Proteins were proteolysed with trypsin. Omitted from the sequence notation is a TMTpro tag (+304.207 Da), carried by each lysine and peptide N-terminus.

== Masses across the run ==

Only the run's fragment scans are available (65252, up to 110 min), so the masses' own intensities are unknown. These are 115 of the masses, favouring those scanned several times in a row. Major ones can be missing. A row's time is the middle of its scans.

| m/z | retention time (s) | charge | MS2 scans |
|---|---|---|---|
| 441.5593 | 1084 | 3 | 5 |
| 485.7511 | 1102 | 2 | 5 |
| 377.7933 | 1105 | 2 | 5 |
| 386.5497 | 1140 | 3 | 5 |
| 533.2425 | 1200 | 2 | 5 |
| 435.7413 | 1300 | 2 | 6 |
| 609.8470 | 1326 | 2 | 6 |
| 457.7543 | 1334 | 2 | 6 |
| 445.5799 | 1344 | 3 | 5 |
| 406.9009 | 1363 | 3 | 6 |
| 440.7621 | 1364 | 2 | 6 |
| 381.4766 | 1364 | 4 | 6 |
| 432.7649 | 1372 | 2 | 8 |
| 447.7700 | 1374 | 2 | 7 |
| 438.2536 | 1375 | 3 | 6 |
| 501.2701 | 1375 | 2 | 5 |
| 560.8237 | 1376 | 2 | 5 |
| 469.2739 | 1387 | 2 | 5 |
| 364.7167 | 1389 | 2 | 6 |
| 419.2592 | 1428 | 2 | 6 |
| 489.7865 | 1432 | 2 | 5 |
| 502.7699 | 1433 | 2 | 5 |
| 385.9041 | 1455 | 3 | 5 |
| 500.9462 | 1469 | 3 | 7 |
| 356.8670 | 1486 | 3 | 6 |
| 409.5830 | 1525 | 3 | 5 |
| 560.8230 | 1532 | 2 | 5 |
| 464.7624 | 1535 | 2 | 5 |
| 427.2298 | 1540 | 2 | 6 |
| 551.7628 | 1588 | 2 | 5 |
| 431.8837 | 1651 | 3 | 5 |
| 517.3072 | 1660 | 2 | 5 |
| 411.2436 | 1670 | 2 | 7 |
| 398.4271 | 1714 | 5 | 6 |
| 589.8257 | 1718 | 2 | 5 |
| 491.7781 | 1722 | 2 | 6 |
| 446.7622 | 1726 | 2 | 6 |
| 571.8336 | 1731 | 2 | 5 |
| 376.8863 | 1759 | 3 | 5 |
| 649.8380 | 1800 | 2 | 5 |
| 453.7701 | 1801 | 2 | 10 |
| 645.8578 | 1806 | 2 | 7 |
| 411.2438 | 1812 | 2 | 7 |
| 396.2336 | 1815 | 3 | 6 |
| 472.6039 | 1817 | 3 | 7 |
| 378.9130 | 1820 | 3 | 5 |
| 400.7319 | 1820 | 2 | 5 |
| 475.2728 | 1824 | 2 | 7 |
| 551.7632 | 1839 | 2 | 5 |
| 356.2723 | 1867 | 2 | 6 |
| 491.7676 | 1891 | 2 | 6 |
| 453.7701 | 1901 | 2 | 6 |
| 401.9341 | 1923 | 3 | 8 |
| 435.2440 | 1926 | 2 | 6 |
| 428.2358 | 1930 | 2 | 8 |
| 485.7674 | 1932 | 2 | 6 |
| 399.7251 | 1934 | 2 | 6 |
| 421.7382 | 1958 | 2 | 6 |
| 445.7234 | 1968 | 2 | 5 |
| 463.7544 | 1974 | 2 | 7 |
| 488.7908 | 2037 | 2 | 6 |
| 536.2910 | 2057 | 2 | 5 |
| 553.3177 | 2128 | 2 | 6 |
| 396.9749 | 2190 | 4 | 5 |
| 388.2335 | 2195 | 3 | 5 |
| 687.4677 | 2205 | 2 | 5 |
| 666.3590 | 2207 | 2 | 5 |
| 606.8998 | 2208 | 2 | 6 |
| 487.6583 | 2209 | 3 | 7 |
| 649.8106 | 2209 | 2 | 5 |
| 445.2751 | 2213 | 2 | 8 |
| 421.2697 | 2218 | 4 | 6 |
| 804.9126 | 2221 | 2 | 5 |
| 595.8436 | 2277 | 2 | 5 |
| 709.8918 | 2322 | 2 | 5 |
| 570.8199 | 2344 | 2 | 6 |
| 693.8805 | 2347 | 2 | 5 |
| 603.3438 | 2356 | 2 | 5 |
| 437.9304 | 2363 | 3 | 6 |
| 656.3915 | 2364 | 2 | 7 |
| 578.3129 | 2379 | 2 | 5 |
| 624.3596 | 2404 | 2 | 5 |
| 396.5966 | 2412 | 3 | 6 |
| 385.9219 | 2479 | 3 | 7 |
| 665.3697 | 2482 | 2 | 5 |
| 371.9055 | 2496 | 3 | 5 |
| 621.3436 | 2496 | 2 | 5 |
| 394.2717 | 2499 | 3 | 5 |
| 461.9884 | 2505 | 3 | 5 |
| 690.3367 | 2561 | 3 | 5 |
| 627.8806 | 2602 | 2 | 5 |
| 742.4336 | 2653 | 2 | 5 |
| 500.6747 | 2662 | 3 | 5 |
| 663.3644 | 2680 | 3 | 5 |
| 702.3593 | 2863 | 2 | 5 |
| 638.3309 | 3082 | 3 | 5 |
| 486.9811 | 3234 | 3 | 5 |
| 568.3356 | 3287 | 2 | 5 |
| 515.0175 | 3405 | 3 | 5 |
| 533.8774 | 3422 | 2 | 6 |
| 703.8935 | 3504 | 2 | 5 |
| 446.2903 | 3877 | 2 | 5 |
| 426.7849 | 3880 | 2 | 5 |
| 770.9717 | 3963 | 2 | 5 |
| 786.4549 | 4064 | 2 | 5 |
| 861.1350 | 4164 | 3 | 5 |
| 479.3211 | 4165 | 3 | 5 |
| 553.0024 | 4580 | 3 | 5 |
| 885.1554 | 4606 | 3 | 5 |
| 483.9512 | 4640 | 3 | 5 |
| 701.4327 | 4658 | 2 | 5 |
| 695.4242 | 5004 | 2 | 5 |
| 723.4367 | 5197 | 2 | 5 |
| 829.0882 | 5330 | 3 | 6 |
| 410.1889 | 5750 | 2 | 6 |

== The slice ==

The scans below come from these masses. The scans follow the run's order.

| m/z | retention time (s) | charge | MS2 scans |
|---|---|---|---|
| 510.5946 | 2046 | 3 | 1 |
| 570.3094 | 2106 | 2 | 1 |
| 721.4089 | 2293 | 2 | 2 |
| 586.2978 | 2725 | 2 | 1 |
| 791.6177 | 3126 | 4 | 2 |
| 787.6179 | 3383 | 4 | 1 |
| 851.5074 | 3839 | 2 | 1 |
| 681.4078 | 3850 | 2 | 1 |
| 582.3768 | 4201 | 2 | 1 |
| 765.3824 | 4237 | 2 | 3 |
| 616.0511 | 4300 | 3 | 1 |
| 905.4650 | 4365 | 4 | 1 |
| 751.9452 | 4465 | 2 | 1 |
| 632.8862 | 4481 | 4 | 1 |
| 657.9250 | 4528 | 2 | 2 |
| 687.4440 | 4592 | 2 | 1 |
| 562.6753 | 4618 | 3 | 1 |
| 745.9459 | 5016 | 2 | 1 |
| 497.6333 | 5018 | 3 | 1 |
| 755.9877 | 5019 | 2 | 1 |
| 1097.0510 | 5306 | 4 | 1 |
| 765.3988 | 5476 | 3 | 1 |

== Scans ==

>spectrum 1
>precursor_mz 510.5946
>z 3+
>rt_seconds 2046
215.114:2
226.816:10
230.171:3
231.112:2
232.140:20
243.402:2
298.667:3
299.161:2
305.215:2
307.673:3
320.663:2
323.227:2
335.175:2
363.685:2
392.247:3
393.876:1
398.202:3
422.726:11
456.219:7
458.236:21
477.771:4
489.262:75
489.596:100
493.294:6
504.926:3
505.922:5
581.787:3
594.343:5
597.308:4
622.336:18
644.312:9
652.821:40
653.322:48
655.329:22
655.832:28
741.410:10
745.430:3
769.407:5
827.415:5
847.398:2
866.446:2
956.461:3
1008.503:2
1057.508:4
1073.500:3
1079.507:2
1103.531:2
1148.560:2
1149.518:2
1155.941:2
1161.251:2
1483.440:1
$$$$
Peptide call: STEFM[+15.9949]RPEGR
Posterior probability: 0.99
Fragment matches: {"y2": 232.140, "y4": 458.236, "y5 2+": 307.673, "b1": 392.247, "b2": 493.294, "b3": 622.336, "b4": 769.407, "y2-NH3": 215.114, "y5-NH3": 597.308, "y5-H2O 2+": 298.667, "y5-NH3 2+": 299.161, "a3": 594.343, "a4": 741.410, "parent-CH4SO 3+": 489.262, "cleaved tag": 305.215, "parent-CH4SO 3+ isotope": 489.596}

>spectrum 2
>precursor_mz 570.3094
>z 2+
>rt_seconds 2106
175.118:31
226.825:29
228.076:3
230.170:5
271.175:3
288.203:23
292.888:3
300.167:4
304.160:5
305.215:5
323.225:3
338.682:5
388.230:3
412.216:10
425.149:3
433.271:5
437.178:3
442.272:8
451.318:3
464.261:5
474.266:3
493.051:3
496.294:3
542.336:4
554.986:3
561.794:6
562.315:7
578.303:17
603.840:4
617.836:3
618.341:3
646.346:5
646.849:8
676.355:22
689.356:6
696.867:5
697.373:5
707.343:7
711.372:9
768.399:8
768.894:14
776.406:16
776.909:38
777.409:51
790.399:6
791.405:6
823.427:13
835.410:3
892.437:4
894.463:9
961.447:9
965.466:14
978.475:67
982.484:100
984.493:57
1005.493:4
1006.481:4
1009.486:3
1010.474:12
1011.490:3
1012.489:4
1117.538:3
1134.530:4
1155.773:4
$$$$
Peptide call: QENFAAR
Posterior probability: 0.99
Fragment matches: {"y1": 175.118, "y4": 464.261, "y5": 578.303, "y6": 707.343, "b1": 433.271, "b2": 562.315, "b3": 676.355, "b4": 823.427, "b5": 894.463, "y3-NH3": 300.167, "parent-NH3 2+": 561.794, "cleaved tag": 305.215}
Looks chimeric with: LRENTTSQGEIR, 3+, precursor 569.98. Ions: y2 288.203, y4 474.266, y6 689.356, y7 790.399, y9 1005.493, y10 1134.530

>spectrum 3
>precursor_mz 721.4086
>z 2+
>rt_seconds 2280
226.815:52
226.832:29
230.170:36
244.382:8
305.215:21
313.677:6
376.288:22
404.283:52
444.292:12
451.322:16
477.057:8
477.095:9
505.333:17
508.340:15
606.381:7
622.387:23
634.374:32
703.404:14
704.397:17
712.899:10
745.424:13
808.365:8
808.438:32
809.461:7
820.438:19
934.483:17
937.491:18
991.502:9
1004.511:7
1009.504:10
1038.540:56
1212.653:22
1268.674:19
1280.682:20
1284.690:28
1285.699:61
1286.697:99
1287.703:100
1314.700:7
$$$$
Peptide call: VTEGENGK
Posterior probability: 0.99
Fragment matches: {"y1": 451.322, "y2": 508.340, "y3": 622.387, "y6": 937.491, "y7": 1038.540, "b1": 404.283, "b2": 505.333, "b3": 634.374, "b5": 820.438, "b6": 934.483, "b7": 991.502, "a1": 376.288, "a3": 606.381, "parent-NH3 2+": 712.899, "cleaved tag": 305.215}

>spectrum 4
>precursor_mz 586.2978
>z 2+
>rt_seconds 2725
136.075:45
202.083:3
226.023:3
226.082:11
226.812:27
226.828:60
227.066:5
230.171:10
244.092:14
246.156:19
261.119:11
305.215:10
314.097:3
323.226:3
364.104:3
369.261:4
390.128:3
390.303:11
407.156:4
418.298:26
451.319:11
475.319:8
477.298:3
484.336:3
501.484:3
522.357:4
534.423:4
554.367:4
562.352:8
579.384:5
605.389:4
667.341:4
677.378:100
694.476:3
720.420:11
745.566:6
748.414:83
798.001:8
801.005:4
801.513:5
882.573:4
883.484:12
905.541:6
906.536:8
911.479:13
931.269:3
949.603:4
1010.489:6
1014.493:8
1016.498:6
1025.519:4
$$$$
Peptide call: IGSDAYNQ
Posterior probability: 0.99
Fragment matches: {"y2": 261.119, "b1": 418.298, "b2": 475.319, "b3": 562.352, "b4": 677.378, "b5": 748.414, "b6": 911.479, "b7": 1025.519, "y2-NH3": 244.092, "y3-NH3": 407.156, "a1": 390.303, "a5": 720.420, "a6": 883.484, "Imm-Y": 136.075, "cleaved tag": 305.215}

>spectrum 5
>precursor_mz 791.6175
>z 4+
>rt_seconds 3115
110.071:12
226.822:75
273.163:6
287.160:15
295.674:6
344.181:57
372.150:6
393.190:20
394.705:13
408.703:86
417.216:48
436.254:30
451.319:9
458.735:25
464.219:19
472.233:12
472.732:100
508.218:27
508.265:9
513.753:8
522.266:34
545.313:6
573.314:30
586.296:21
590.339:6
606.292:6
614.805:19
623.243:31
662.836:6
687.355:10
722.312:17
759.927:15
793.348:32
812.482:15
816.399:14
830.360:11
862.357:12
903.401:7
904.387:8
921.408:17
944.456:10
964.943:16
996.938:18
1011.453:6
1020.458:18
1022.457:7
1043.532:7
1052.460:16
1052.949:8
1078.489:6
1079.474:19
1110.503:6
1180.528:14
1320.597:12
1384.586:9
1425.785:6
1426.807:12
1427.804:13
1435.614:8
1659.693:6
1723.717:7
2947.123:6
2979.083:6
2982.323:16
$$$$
Peptide call: MHNEQVQGLVSHDGM[+15.9949]TGTQAVDDMSR
Posterior probability: 0.99
Fragment matches: {"y3": 393.190, "y4": 508.218, "y5": 623.243, "y6": 722.312, "y7": 793.348, "y8": 921.408, "y9": 1022.457, "y10": 1079.474, "y11": 1180.528, "y13": 1384.586, "y16 2+": 862.357, "y19 2+": 996.938, "y21 2+": 1110.503, "b1": 436.254, "b2": 573.314, "b2 2+": 287.160, "b3": 687.355, "b3 2+": 344.181, "b4": 816.399, "b4 2+": 408.703, "b5": 944.456, "b5 2+": 472.732, "b6": 1043.532, "b6 2+": 522.266, "b7 2+": 586.296, "b8 2+": 614.805, "y8-H2O": 903.401, "y8-NH3": 904.387, "y14-CH4SO": 1435.614, "y16-CH4SO": 1659.693, "y19-CH4SO 2+": 964.943, "y20-NH3 2+": 1052.460, "b5-NH3 2+": 464.219, "b6-NH3 2+": 513.753, "b8-NH3 2+": 606.292, "b9-NH3 2+": 662.836, "a2": 545.313, "internal NEQ": 372.150, "Imm-H": 110.071}

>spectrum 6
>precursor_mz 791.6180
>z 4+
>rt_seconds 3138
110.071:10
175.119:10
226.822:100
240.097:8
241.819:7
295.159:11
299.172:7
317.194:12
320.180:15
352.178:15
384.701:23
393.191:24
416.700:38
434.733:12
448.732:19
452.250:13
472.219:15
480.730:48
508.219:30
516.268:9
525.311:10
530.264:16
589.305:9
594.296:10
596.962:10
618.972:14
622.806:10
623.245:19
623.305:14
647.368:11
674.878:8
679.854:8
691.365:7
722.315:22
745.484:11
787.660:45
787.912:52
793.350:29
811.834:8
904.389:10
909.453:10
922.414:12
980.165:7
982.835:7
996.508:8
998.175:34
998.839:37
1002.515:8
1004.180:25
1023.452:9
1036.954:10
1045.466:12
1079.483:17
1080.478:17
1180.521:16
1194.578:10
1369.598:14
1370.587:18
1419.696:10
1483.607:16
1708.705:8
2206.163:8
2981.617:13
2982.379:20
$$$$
Same precursor as scan 5 and at about the same time. A modification may sit on another residue here, which would move the fragments between the two sites. Shared peaks include scan 5's y3, y4, y5, y6, y7, y10 and y11.
Peptide call: M[+15.9949]HNEQVQGLVSHDGMTGTQAVDDMSR
Posterior probability: 0.99
Fragment matches: {"y1": 175.119, "y3": 393.191, "y4": 508.219, "y5": 623.245, "y6": 722.315, "y7": 793.350, "y10": 1079.483, "y11": 1180.521, "y14": 1483.607, "b1": 452.250, "b2": 589.305, "b2 2+": 295.159, "b3 2+": 352.178, "b4 2+": 416.700, "b5 2+": 480.730, "b6 2+": 530.264, "b7 2+": 594.296, "b8 2+": 622.806, "y8-NH3": 904.389, "b2-CH4SO": 525.311, "b5-NH3 2+": 472.219, "internal QGL": 299.172, "Imm-H": 110.071, "b8 2+ isotope": 623.305, "y10 isotope": 1080.478}

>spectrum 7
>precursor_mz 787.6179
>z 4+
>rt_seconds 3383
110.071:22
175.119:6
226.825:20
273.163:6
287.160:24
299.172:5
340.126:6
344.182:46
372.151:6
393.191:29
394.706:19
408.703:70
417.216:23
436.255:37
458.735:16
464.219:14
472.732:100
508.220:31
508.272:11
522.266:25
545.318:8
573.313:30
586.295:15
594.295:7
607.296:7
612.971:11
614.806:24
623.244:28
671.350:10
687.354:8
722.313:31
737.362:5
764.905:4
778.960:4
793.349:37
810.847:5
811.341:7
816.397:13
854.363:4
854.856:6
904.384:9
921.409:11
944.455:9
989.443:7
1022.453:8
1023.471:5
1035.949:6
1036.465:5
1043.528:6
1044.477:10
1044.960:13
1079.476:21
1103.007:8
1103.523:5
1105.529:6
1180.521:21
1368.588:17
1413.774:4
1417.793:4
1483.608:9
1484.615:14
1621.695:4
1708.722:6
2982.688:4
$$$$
Against scan 5, the neutral mass is about 16.00 Da lighter. Recurring here: scan 5's y4, y5, y6, y7, y8, y9, y10 and y11. Moved by the same mass, divided by the ion's charge: that scan's y13 to 1368.588, y16 2+ to 854.363.
Peptide call: MHNEQVQGLVSHDGMTGTQAVDDMSR
Posterior probability: 0.99
Fragment matches: {"y1": 175.119, "y3": 393.191, "y4": 508.220, "y5": 623.244, "y6": 722.313, "y7": 793.349, "y8": 921.409, "y9": 1022.453, "y10": 1079.476, "y11": 1180.521, "y13": 1368.588, "y14": 1483.608, "y15 2+": 810.847, "y16 2+": 854.363, "b1": 436.255, "b2": 573.313, "b2 2+": 287.160, "b3": 687.354, "b3 2+": 344.182, "b4": 816.397, "b4 2+": 408.703, "b5": 944.455, "b5 2+": 472.732, "b6": 1043.528, "b6 2+": 522.266, "b7 2+": 586.295, "b8 2+": 614.806, "b9 2+": 671.350, "b14 3+": 612.971, "y8-NH3": 904.384, "b5-NH3 2+": 464.219, "a2": 545.318, "internal QGL": 299.172, "internal SHD": 340.126, "internal NEQ": 372.151, "Imm-H": 110.071, "y14 isotope": 1484.615}

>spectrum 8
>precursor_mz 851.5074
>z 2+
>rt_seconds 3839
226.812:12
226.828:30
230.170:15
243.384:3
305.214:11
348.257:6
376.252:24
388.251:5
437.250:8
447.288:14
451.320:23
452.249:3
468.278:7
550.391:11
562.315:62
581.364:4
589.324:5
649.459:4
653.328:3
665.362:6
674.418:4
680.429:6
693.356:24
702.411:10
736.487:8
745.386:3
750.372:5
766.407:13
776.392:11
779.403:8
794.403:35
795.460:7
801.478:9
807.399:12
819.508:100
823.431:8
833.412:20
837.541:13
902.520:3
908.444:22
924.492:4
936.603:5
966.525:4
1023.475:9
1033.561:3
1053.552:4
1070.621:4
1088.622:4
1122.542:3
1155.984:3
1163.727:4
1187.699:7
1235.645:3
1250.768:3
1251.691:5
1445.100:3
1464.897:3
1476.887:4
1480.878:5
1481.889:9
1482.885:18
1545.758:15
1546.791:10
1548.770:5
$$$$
Peptide call: M[+15.9949]SNLVTSVVK
Posterior probability: 0.90
Fragment matches: {"y1": 451.320, "y2": 550.391, "y3": 649.459, "y4": 736.487, "y5": 837.541, "y6": 936.603, "y8": 1163.727, "y9": 1250.768, "b1": 452.249, "b3": 653.328, "b4": 766.407, "b6": 966.525, "b7": 1053.552, "b9": 1251.691, "b3-CH4SO": 589.324, "b4-CH4SO": 702.411, "b5-CH4SO": 801.478, "b6-CH4SO": 902.520, "b8-CH4SO": 1088.622, "b9-CH4SO": 1187.699, "parent-CH4SO 2+": 819.508, "cleaved tag": 305.214}

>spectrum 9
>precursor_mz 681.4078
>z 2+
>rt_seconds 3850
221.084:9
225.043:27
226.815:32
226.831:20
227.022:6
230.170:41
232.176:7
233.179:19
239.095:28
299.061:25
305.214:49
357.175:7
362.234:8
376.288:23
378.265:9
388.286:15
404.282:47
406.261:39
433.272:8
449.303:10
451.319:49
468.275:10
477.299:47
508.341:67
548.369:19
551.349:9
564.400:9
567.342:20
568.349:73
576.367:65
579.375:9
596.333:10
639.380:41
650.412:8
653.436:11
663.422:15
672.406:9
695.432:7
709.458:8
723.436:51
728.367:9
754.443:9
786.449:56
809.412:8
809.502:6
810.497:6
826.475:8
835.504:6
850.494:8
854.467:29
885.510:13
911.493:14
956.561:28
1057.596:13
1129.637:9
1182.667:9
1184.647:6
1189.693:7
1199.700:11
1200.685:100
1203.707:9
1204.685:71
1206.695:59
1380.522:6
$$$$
Peptide call: TAVFMGK
Posterior probability: 0.99
Fragment matches: {"y1": 451.319, "y2": 508.341, "y3": 639.380, "y4": 786.449, "y5": 885.510, "y6": 956.561, "b1": 406.261, "b2": 477.299, "b3": 576.367, "b4": 723.436, "b5": 854.467, "b6": 911.493, "a1": 378.265, "a2": 449.303, "a3": 548.369, "a5": 826.475, "parent-H2O 2+": 672.406, "cleaved tag": 305.214}

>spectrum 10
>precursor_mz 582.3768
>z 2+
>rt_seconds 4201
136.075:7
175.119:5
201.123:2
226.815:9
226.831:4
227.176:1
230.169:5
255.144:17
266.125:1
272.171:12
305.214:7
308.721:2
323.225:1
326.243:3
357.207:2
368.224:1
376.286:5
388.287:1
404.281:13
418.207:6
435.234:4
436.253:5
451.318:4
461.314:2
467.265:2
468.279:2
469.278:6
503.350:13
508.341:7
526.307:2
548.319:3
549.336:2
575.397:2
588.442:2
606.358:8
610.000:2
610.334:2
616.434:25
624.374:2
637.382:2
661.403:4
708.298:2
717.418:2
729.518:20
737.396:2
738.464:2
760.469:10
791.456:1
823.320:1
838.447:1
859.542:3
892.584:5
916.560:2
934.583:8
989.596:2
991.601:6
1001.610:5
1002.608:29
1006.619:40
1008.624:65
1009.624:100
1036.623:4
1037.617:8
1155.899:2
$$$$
Peptide call: VVILYPR
Posterior probability: 0.99
Fragment matches: {"y1": 175.119, "y2": 272.171, "y3": 435.234, "y4": 548.319, "y5": 661.403, "y6": 760.469, "b1": 404.281, "b2": 503.350, "b3": 616.434, "b4": 729.518, "b5": 892.584, "y2-NH3": 255.144, "y3-NH3": 418.207, "a1": 376.286, "a3": 588.442, "internal VIL": 326.243, "Imm-Y": 136.075, "cleaved tag": 305.214}

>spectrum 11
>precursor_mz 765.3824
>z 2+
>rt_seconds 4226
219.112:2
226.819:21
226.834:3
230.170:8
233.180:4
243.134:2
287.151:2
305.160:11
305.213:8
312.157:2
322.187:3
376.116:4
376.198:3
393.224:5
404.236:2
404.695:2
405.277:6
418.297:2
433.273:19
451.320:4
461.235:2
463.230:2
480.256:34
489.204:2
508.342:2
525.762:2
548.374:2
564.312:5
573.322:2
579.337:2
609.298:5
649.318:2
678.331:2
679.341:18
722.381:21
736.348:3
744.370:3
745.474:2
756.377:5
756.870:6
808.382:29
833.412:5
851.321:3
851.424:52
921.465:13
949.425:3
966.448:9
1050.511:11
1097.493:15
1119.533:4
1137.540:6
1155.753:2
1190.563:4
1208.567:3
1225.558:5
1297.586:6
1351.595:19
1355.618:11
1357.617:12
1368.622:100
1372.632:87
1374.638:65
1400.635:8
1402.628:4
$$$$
Peptide call: QMDELESAFR
Posterior probability: 0.99
Fragment matches: {"y2": 322.187, "y3": 393.224, "y4": 480.256, "y5": 609.298, "y6": 722.381, "y7": 851.424, "y8": 966.448, "y9": 1097.493, "b1": 433.273, "b2": 564.312, "b3": 679.341, "b4": 808.382, "b5": 921.465, "b6": 1050.511, "b7": 1137.540, "b8": 1208.567, "y2-NH3": 305.160, "y3-NH3": 376.198, "y4-NH3": 463.230, "y7-H2O": 833.412, "y8-NH3": 949.425, "b7-H2O": 1119.533, "b8-H2O": 1190.563, "a1": 405.277, "parent-H2O 2+": 756.377, "parent-NH3 2+": 756.870, "internal AF": 219.112, "internal EL": 243.134, "internal MDE": 376.116, "internal MDEL": 489.204, "cleaved tag": 305.213}

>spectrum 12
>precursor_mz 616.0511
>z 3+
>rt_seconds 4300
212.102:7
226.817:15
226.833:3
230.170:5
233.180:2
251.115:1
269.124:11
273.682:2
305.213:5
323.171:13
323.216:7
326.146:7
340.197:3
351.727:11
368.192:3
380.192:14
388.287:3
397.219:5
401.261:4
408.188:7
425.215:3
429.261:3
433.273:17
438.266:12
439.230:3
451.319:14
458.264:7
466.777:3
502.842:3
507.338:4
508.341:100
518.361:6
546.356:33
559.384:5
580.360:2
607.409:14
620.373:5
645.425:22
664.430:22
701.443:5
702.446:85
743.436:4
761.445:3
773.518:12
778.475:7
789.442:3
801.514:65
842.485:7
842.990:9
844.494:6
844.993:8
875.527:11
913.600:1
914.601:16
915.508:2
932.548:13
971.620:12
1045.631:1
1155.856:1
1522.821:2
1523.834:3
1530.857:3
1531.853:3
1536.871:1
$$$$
Peptide call: GAIVGVIGPNGVGK
Posterior probability: 0.99
Fragment matches: {"y1": 451.319, "y2": 508.341, "y3": 607.409, "y4": 664.430, "y5": 778.475, "y6": 875.527, "y6 2+": 438.266, "y7": 932.548, "y7 2+": 466.777, "y8": 1045.631, "b2": 433.273, "b3": 546.356, "b4": 645.425, "b5": 702.446, "b6": 801.514, "b7": 914.601, "b8": 971.620, "y5-NH3": 761.445, "y7-NH3 2+": 458.264, "a3": 518.361, "a6": 773.518, "internal PN": 212.102, "internal GPN": 269.124, "internal GPNG": 326.146, "internal PNGV": 368.192, "internal PNGVG": 425.215, "cleaved tag": 305.213}

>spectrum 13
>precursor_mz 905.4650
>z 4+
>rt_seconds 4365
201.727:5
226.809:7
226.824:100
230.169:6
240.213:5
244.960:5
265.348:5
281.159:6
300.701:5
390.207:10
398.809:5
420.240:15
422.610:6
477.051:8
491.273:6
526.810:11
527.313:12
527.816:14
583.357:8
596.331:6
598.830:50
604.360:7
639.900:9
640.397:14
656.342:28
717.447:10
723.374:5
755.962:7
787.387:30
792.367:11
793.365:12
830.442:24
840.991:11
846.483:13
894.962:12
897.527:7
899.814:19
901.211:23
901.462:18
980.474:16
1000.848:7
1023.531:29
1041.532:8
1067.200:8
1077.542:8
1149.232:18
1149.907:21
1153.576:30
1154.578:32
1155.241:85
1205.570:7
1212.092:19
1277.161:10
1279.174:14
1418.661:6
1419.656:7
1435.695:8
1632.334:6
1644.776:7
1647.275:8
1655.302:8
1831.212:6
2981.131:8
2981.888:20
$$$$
Peptide call: DALLENVTVREDGTIDFDDGSKTENTR
Posterior probability: 0.90
Fragment matches: {"y3": 390.207, "y8 2+": 598.830, "y9 2+": 656.342, "y11 2+": 787.387, "y15 2+": 980.474, "y26 3+": 1067.200, "b1": 420.240, "b2": 491.273, "b3": 604.360, "b4": 717.447, "b5": 846.483, "b12 2+": 830.442, "b16 2+": 1023.531, "b18 2+": 1154.578, "b19 2+": 1212.092, "parent-NH3 4+": 901.211, "parent-NH3 4+ isotope": 901.462}

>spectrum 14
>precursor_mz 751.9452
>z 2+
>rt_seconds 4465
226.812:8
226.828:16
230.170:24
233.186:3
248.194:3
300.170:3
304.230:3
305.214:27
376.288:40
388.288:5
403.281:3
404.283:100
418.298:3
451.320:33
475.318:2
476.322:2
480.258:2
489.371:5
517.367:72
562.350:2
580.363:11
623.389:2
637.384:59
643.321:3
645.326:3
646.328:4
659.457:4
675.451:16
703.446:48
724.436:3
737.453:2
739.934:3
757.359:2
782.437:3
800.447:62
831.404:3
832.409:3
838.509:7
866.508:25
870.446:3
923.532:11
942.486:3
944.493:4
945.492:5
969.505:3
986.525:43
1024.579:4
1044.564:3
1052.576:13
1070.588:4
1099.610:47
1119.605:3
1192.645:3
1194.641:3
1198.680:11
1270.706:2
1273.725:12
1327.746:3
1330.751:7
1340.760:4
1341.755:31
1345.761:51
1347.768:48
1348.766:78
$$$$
Peptide call: VLWYGEK
Posterior probability: 0.99
Fragment matches: {"y1": 451.320, "y2": 580.363, "y3": 637.384, "y4": 800.447, "y5": 986.525, "y6": 1099.610, "b1": 404.283, "b2": 517.367, "b3": 703.446, "b4": 866.508, "b5": 923.532, "b6": 1052.576, "y2-H2O": 562.350, "y4-H2O": 782.437, "y5-NH3": 969.505, "a1": 376.288, "a2": 489.371, "a3": 675.451, "a4": 838.509, "a6": 1024.579, "internal LW": 300.170, "cleaved tag": 305.214}

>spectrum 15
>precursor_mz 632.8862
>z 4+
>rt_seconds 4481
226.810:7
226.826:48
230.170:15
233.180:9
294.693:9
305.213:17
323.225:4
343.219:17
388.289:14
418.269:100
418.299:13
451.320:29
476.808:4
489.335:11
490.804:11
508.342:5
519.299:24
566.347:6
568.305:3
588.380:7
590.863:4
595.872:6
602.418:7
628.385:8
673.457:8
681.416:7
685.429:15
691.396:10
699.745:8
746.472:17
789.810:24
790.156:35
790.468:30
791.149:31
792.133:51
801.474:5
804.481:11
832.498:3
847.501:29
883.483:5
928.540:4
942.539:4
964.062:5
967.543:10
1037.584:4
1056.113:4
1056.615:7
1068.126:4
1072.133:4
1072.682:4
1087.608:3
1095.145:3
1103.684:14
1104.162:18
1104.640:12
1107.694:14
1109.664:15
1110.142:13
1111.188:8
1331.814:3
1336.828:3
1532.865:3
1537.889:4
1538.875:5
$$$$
Peptide call: LALASALKDSDLRDK
Posterior probability: 0.99
Fragment matches: {"y1": 451.320, "y2": 566.347, "y4 2+": 418.269, "y6": 1037.584, "y6 2+": 519.299, "y11 2+": 928.540, "y12 2+": 964.062, "y14 2+": 1056.113, "b1": 418.299, "b2": 489.335, "b3": 602.418, "b4": 673.457, "b9 2+": 746.472, "b11 2+": 847.501, "y7-NH3 2+": 568.305, "parent-H2O 4+": 628.385, "cleaved tag": 305.213, "y14 2+ isotope": 1056.615}

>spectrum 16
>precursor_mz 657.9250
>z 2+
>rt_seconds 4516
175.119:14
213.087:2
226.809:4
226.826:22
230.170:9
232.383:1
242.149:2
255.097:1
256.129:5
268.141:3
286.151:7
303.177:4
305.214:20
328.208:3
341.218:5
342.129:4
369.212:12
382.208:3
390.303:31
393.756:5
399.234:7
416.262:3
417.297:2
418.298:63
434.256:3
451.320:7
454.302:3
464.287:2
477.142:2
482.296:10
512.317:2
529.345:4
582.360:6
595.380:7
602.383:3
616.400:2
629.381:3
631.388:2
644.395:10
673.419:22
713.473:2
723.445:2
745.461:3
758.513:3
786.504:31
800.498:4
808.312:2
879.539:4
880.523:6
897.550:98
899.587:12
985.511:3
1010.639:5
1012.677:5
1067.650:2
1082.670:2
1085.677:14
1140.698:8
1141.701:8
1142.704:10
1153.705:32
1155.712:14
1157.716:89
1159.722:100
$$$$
Peptide call: LPSAIILQR
Posterior probability: 0.99
Fragment matches: {"y1": 175.119, "y2": 303.177, "y3": 416.262, "y4": 529.345, "y6": 713.473, "y7": 800.498, "y8": 897.550, "b1": 418.298, "b3": 602.383, "b4": 673.419, "b5": 786.504, "b6": 899.587, "b7": 1012.677, "y2-NH3": 286.151, "y3-NH3": 399.234, "y4-NH3": 512.317, "y8-H2O": 879.539, "y8-NH3": 880.523, "a1": 390.303, "a5": 758.513, "internal LQ": 242.149, "internal PSA": 256.129, "internal PSAI": 369.212, "internal PSAII": 482.296, "internal PSAIIL": 595.380, "cleaved tag": 305.214}

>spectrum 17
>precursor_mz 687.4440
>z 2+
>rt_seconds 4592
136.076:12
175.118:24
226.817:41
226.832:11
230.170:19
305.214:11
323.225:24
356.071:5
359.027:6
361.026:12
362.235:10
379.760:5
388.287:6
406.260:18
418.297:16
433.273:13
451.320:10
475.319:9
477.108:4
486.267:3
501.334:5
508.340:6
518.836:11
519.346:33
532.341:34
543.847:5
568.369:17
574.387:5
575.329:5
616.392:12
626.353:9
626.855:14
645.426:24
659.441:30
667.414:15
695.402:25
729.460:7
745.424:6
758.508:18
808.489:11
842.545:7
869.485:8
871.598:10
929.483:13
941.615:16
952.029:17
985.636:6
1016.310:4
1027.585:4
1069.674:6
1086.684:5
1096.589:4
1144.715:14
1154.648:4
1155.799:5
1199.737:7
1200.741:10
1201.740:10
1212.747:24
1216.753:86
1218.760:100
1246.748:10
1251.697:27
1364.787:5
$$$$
Peptide call: QVLLLNTIR
Posterior probability: 0.99
Fragment matches: {"y1": 175.118, "y6": 729.460, "y7": 842.545, "y8": 941.615, "b1": 433.273, "b2": 532.341, "b3": 645.426, "b4": 758.508, "b5": 871.598, "b6": 985.636, "b7": 1086.684, "y4-NH3": 486.267, "cleaved tag": 305.214}

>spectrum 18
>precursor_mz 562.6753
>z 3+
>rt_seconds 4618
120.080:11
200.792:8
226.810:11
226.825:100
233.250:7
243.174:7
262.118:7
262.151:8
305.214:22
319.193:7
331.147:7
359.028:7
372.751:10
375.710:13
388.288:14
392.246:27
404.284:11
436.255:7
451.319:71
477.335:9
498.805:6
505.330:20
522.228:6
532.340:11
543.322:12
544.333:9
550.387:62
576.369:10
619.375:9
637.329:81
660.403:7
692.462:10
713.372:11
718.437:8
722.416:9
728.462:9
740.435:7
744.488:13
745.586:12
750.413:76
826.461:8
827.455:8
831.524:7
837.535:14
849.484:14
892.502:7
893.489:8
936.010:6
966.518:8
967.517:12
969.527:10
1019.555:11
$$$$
Compared with scan 8, the neutral mass is about 16.00 Da lighter. The peaks in common include scan 8's y1, y2 and y5. Moved by the same mass: scan 8's b1 to 436.255, b3 to 637.329, b4 to 750.413.
Peptide call: MSNLVTSVVK
Posterior probability: 0.99
Fragment matches: {"y1": 451.319, "y2": 550.387, "y5": 837.535, "b1": 436.255, "b3": 637.329, "b4": 750.413, "b5": 849.484, "b7-H2O": 1019.555, "a4": 722.416, "cleaved tag": 305.214}
Looks chimeric with: SQVVLLPPVK, 3+, precursor 563.37. Ions: b3 619.375, b4 718.437, y4 744.488, b5 831.524

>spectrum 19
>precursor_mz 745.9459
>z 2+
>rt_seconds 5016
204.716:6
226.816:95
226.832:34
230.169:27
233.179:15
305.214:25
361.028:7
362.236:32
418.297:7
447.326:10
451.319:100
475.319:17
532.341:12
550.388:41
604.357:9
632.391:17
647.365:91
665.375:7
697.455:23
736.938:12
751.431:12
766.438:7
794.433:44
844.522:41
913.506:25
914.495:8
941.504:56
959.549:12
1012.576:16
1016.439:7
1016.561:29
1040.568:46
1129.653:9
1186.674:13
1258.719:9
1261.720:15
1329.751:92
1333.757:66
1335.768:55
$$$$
Peptide call: GLGDFFVK
Posterior probability: 0.99
Fragment matches: {"y1": 451.319, "y2": 550.388, "y3": 697.455, "y4": 844.522, "y5": 959.549, "y6": 1016.561, "y7": 1129.653, "b1": 362.236, "b2": 475.319, "b3": 532.341, "b4": 647.365, "b5": 794.433, "b6": 941.504, "b7": 1040.568, "a2": 447.326, "a5": 766.438, "a6": 913.506, "a7": 1012.576, "parent-H2O 2+": 736.938, "cleaved tag": 305.214}

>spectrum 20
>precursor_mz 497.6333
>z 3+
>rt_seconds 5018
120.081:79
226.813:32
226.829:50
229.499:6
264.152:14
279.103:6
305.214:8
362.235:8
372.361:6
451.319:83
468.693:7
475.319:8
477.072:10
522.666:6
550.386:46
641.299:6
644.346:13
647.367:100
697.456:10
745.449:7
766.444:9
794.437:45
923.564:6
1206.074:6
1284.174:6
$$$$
The same neutral mass as scan 19, at another charge and at about the same time. Shared peaks include that scan's b1, b2, b4, b5, y1, y2 and y3.
Peptide call: GLGDFFVK
Posterior probability: 0.99
Fragment matches: {"y1": 451.319, "y2": 550.386, "y3": 697.456, "b1": 362.235, "b2": 475.319, "b4": 647.367, "b5": 794.437, "a5": 766.444, "Imm-F": 120.081, "cleaved tag": 305.214}

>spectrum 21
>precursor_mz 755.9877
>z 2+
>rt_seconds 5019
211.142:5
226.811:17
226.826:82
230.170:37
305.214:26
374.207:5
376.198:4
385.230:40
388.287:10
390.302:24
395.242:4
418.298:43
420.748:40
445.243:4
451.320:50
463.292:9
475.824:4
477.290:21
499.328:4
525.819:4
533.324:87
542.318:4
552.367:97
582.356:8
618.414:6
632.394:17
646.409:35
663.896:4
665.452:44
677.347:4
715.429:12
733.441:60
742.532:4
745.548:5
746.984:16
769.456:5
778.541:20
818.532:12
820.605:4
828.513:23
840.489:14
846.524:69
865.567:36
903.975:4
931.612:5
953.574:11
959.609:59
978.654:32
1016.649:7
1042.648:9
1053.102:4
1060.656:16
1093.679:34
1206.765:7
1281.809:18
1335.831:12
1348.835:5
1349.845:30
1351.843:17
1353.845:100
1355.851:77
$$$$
Peptide call: IDLSLITK
Posterior probability: 0.99
Fragment matches: {"y1": 451.320, "y2": 552.367, "y3": 665.452, "y4": 778.541, "y5": 865.567, "y6": 978.654, "y7": 1093.679, "b1": 418.298, "b2": 533.324, "b3": 646.409, "b4": 733.441, "b5": 846.524, "b6": 959.609, "b7": 1060.656, "b4-H2O": 715.429, "b5-H2O": 828.513, "b7-H2O": 1042.648, "a1": 390.302, "a3": 618.414, "a5": 818.532, "a6": 931.612, "parent-H2O 2+": 746.984, "cleaved tag": 305.214}

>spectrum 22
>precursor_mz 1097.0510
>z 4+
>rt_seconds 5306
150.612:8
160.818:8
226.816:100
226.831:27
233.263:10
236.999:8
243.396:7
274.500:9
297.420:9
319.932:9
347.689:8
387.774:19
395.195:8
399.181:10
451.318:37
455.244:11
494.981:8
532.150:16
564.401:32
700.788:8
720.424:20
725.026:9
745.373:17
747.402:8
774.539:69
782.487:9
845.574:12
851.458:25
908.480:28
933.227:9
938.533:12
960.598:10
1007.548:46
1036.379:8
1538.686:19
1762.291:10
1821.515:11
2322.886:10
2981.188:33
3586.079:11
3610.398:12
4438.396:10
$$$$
Peptide call: SLNTMGVGDEDDFILSAGPATEVIDQDGGSEDAPIIK
Posterior probability: 0.90
Fragment matches: {"y1": 451.318, "y2": 564.401, "y4": 774.539, "y4 2+": 387.774, "y5": 845.574, "y6": 960.598, "b4": 720.424, "b5": 851.458, "b6": 908.480, "b7": 1007.548, "b12": 1538.686}

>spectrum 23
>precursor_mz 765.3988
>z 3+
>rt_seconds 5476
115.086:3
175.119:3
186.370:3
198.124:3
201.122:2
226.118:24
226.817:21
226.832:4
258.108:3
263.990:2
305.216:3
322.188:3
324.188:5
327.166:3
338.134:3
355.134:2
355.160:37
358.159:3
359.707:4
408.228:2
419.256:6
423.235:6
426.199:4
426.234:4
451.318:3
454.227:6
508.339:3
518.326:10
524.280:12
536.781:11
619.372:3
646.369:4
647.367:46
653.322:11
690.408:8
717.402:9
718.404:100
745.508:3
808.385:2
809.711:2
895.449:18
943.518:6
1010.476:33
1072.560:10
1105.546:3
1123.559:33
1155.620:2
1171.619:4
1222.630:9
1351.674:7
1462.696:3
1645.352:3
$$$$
Peptide call: NVEAPQEVIDELETTFR
Posterior probability: 0.99
Fragment matches: {"y1": 175.119, "y2": 322.188, "y3": 423.235, "y4": 524.280, "y5": 653.322, "y5 2+": 327.166, "y7": 895.449, "y8": 1010.476, "y9": 1123.559, "y10": 1222.630, "y11": 1351.674, "b1": 419.256, "b2": 518.326, "b3": 647.367, "b4": 718.404, "b6": 943.518, "b7": 1072.560, "b8": 1171.619, "y9-H2O": 1105.546, "y12-NH3": 1462.696, "a3": 619.372, "a4": 690.408, "internal PQ-CO": 198.124, "internal PQ": 226.118, "internal QE": 258.108, "internal PQE": 355.160, "internal IDE": 358.159, "internal EAPQ": 426.199, "internal PQEV": 454.227, "cleaved tag": 305.216}

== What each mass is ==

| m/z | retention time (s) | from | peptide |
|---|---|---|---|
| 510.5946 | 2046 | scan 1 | STEFM[+15.9949]RPEGR |
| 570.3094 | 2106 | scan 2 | QENFAAR |
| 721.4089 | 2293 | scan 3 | VTEGENGK |
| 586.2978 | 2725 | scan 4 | IGSDAYNQ |
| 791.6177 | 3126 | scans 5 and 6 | MHNEQVQGLVSHDGM[+15.9949]TGTQAVDDMSR |
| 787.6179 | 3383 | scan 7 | MHNEQVQGLVSHDGMTGTQAVDDMSR |
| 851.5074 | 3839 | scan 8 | M[+15.9949]SNLVTSVVK |
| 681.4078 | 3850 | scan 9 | TAVFMGK |
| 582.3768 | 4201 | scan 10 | VVILYPR |
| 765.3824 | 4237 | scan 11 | QMDELESAFR |
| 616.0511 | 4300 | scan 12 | GAIVGVIGPNGVGK |
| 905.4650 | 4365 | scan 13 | DALLENVTVREDGTIDFDDGSKTENTR |
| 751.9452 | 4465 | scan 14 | VLWYGEK |
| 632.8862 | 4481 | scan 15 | LALASALKDSDLRDK |
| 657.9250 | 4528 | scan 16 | LPSAIILQR |
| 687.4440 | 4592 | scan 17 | QVLLLNTIR |
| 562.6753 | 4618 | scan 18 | MSNLVTSVVK |
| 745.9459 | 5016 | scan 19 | GLGDFFVK |
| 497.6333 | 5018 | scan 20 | GLGDFFVK |
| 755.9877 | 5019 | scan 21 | IDLSLITK |
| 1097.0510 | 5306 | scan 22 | SLNTMGVGDEDDFILSAGPATEVIDQDGGSEDAPIIK |
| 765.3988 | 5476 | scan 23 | NVEAPQEVIDELETTFR |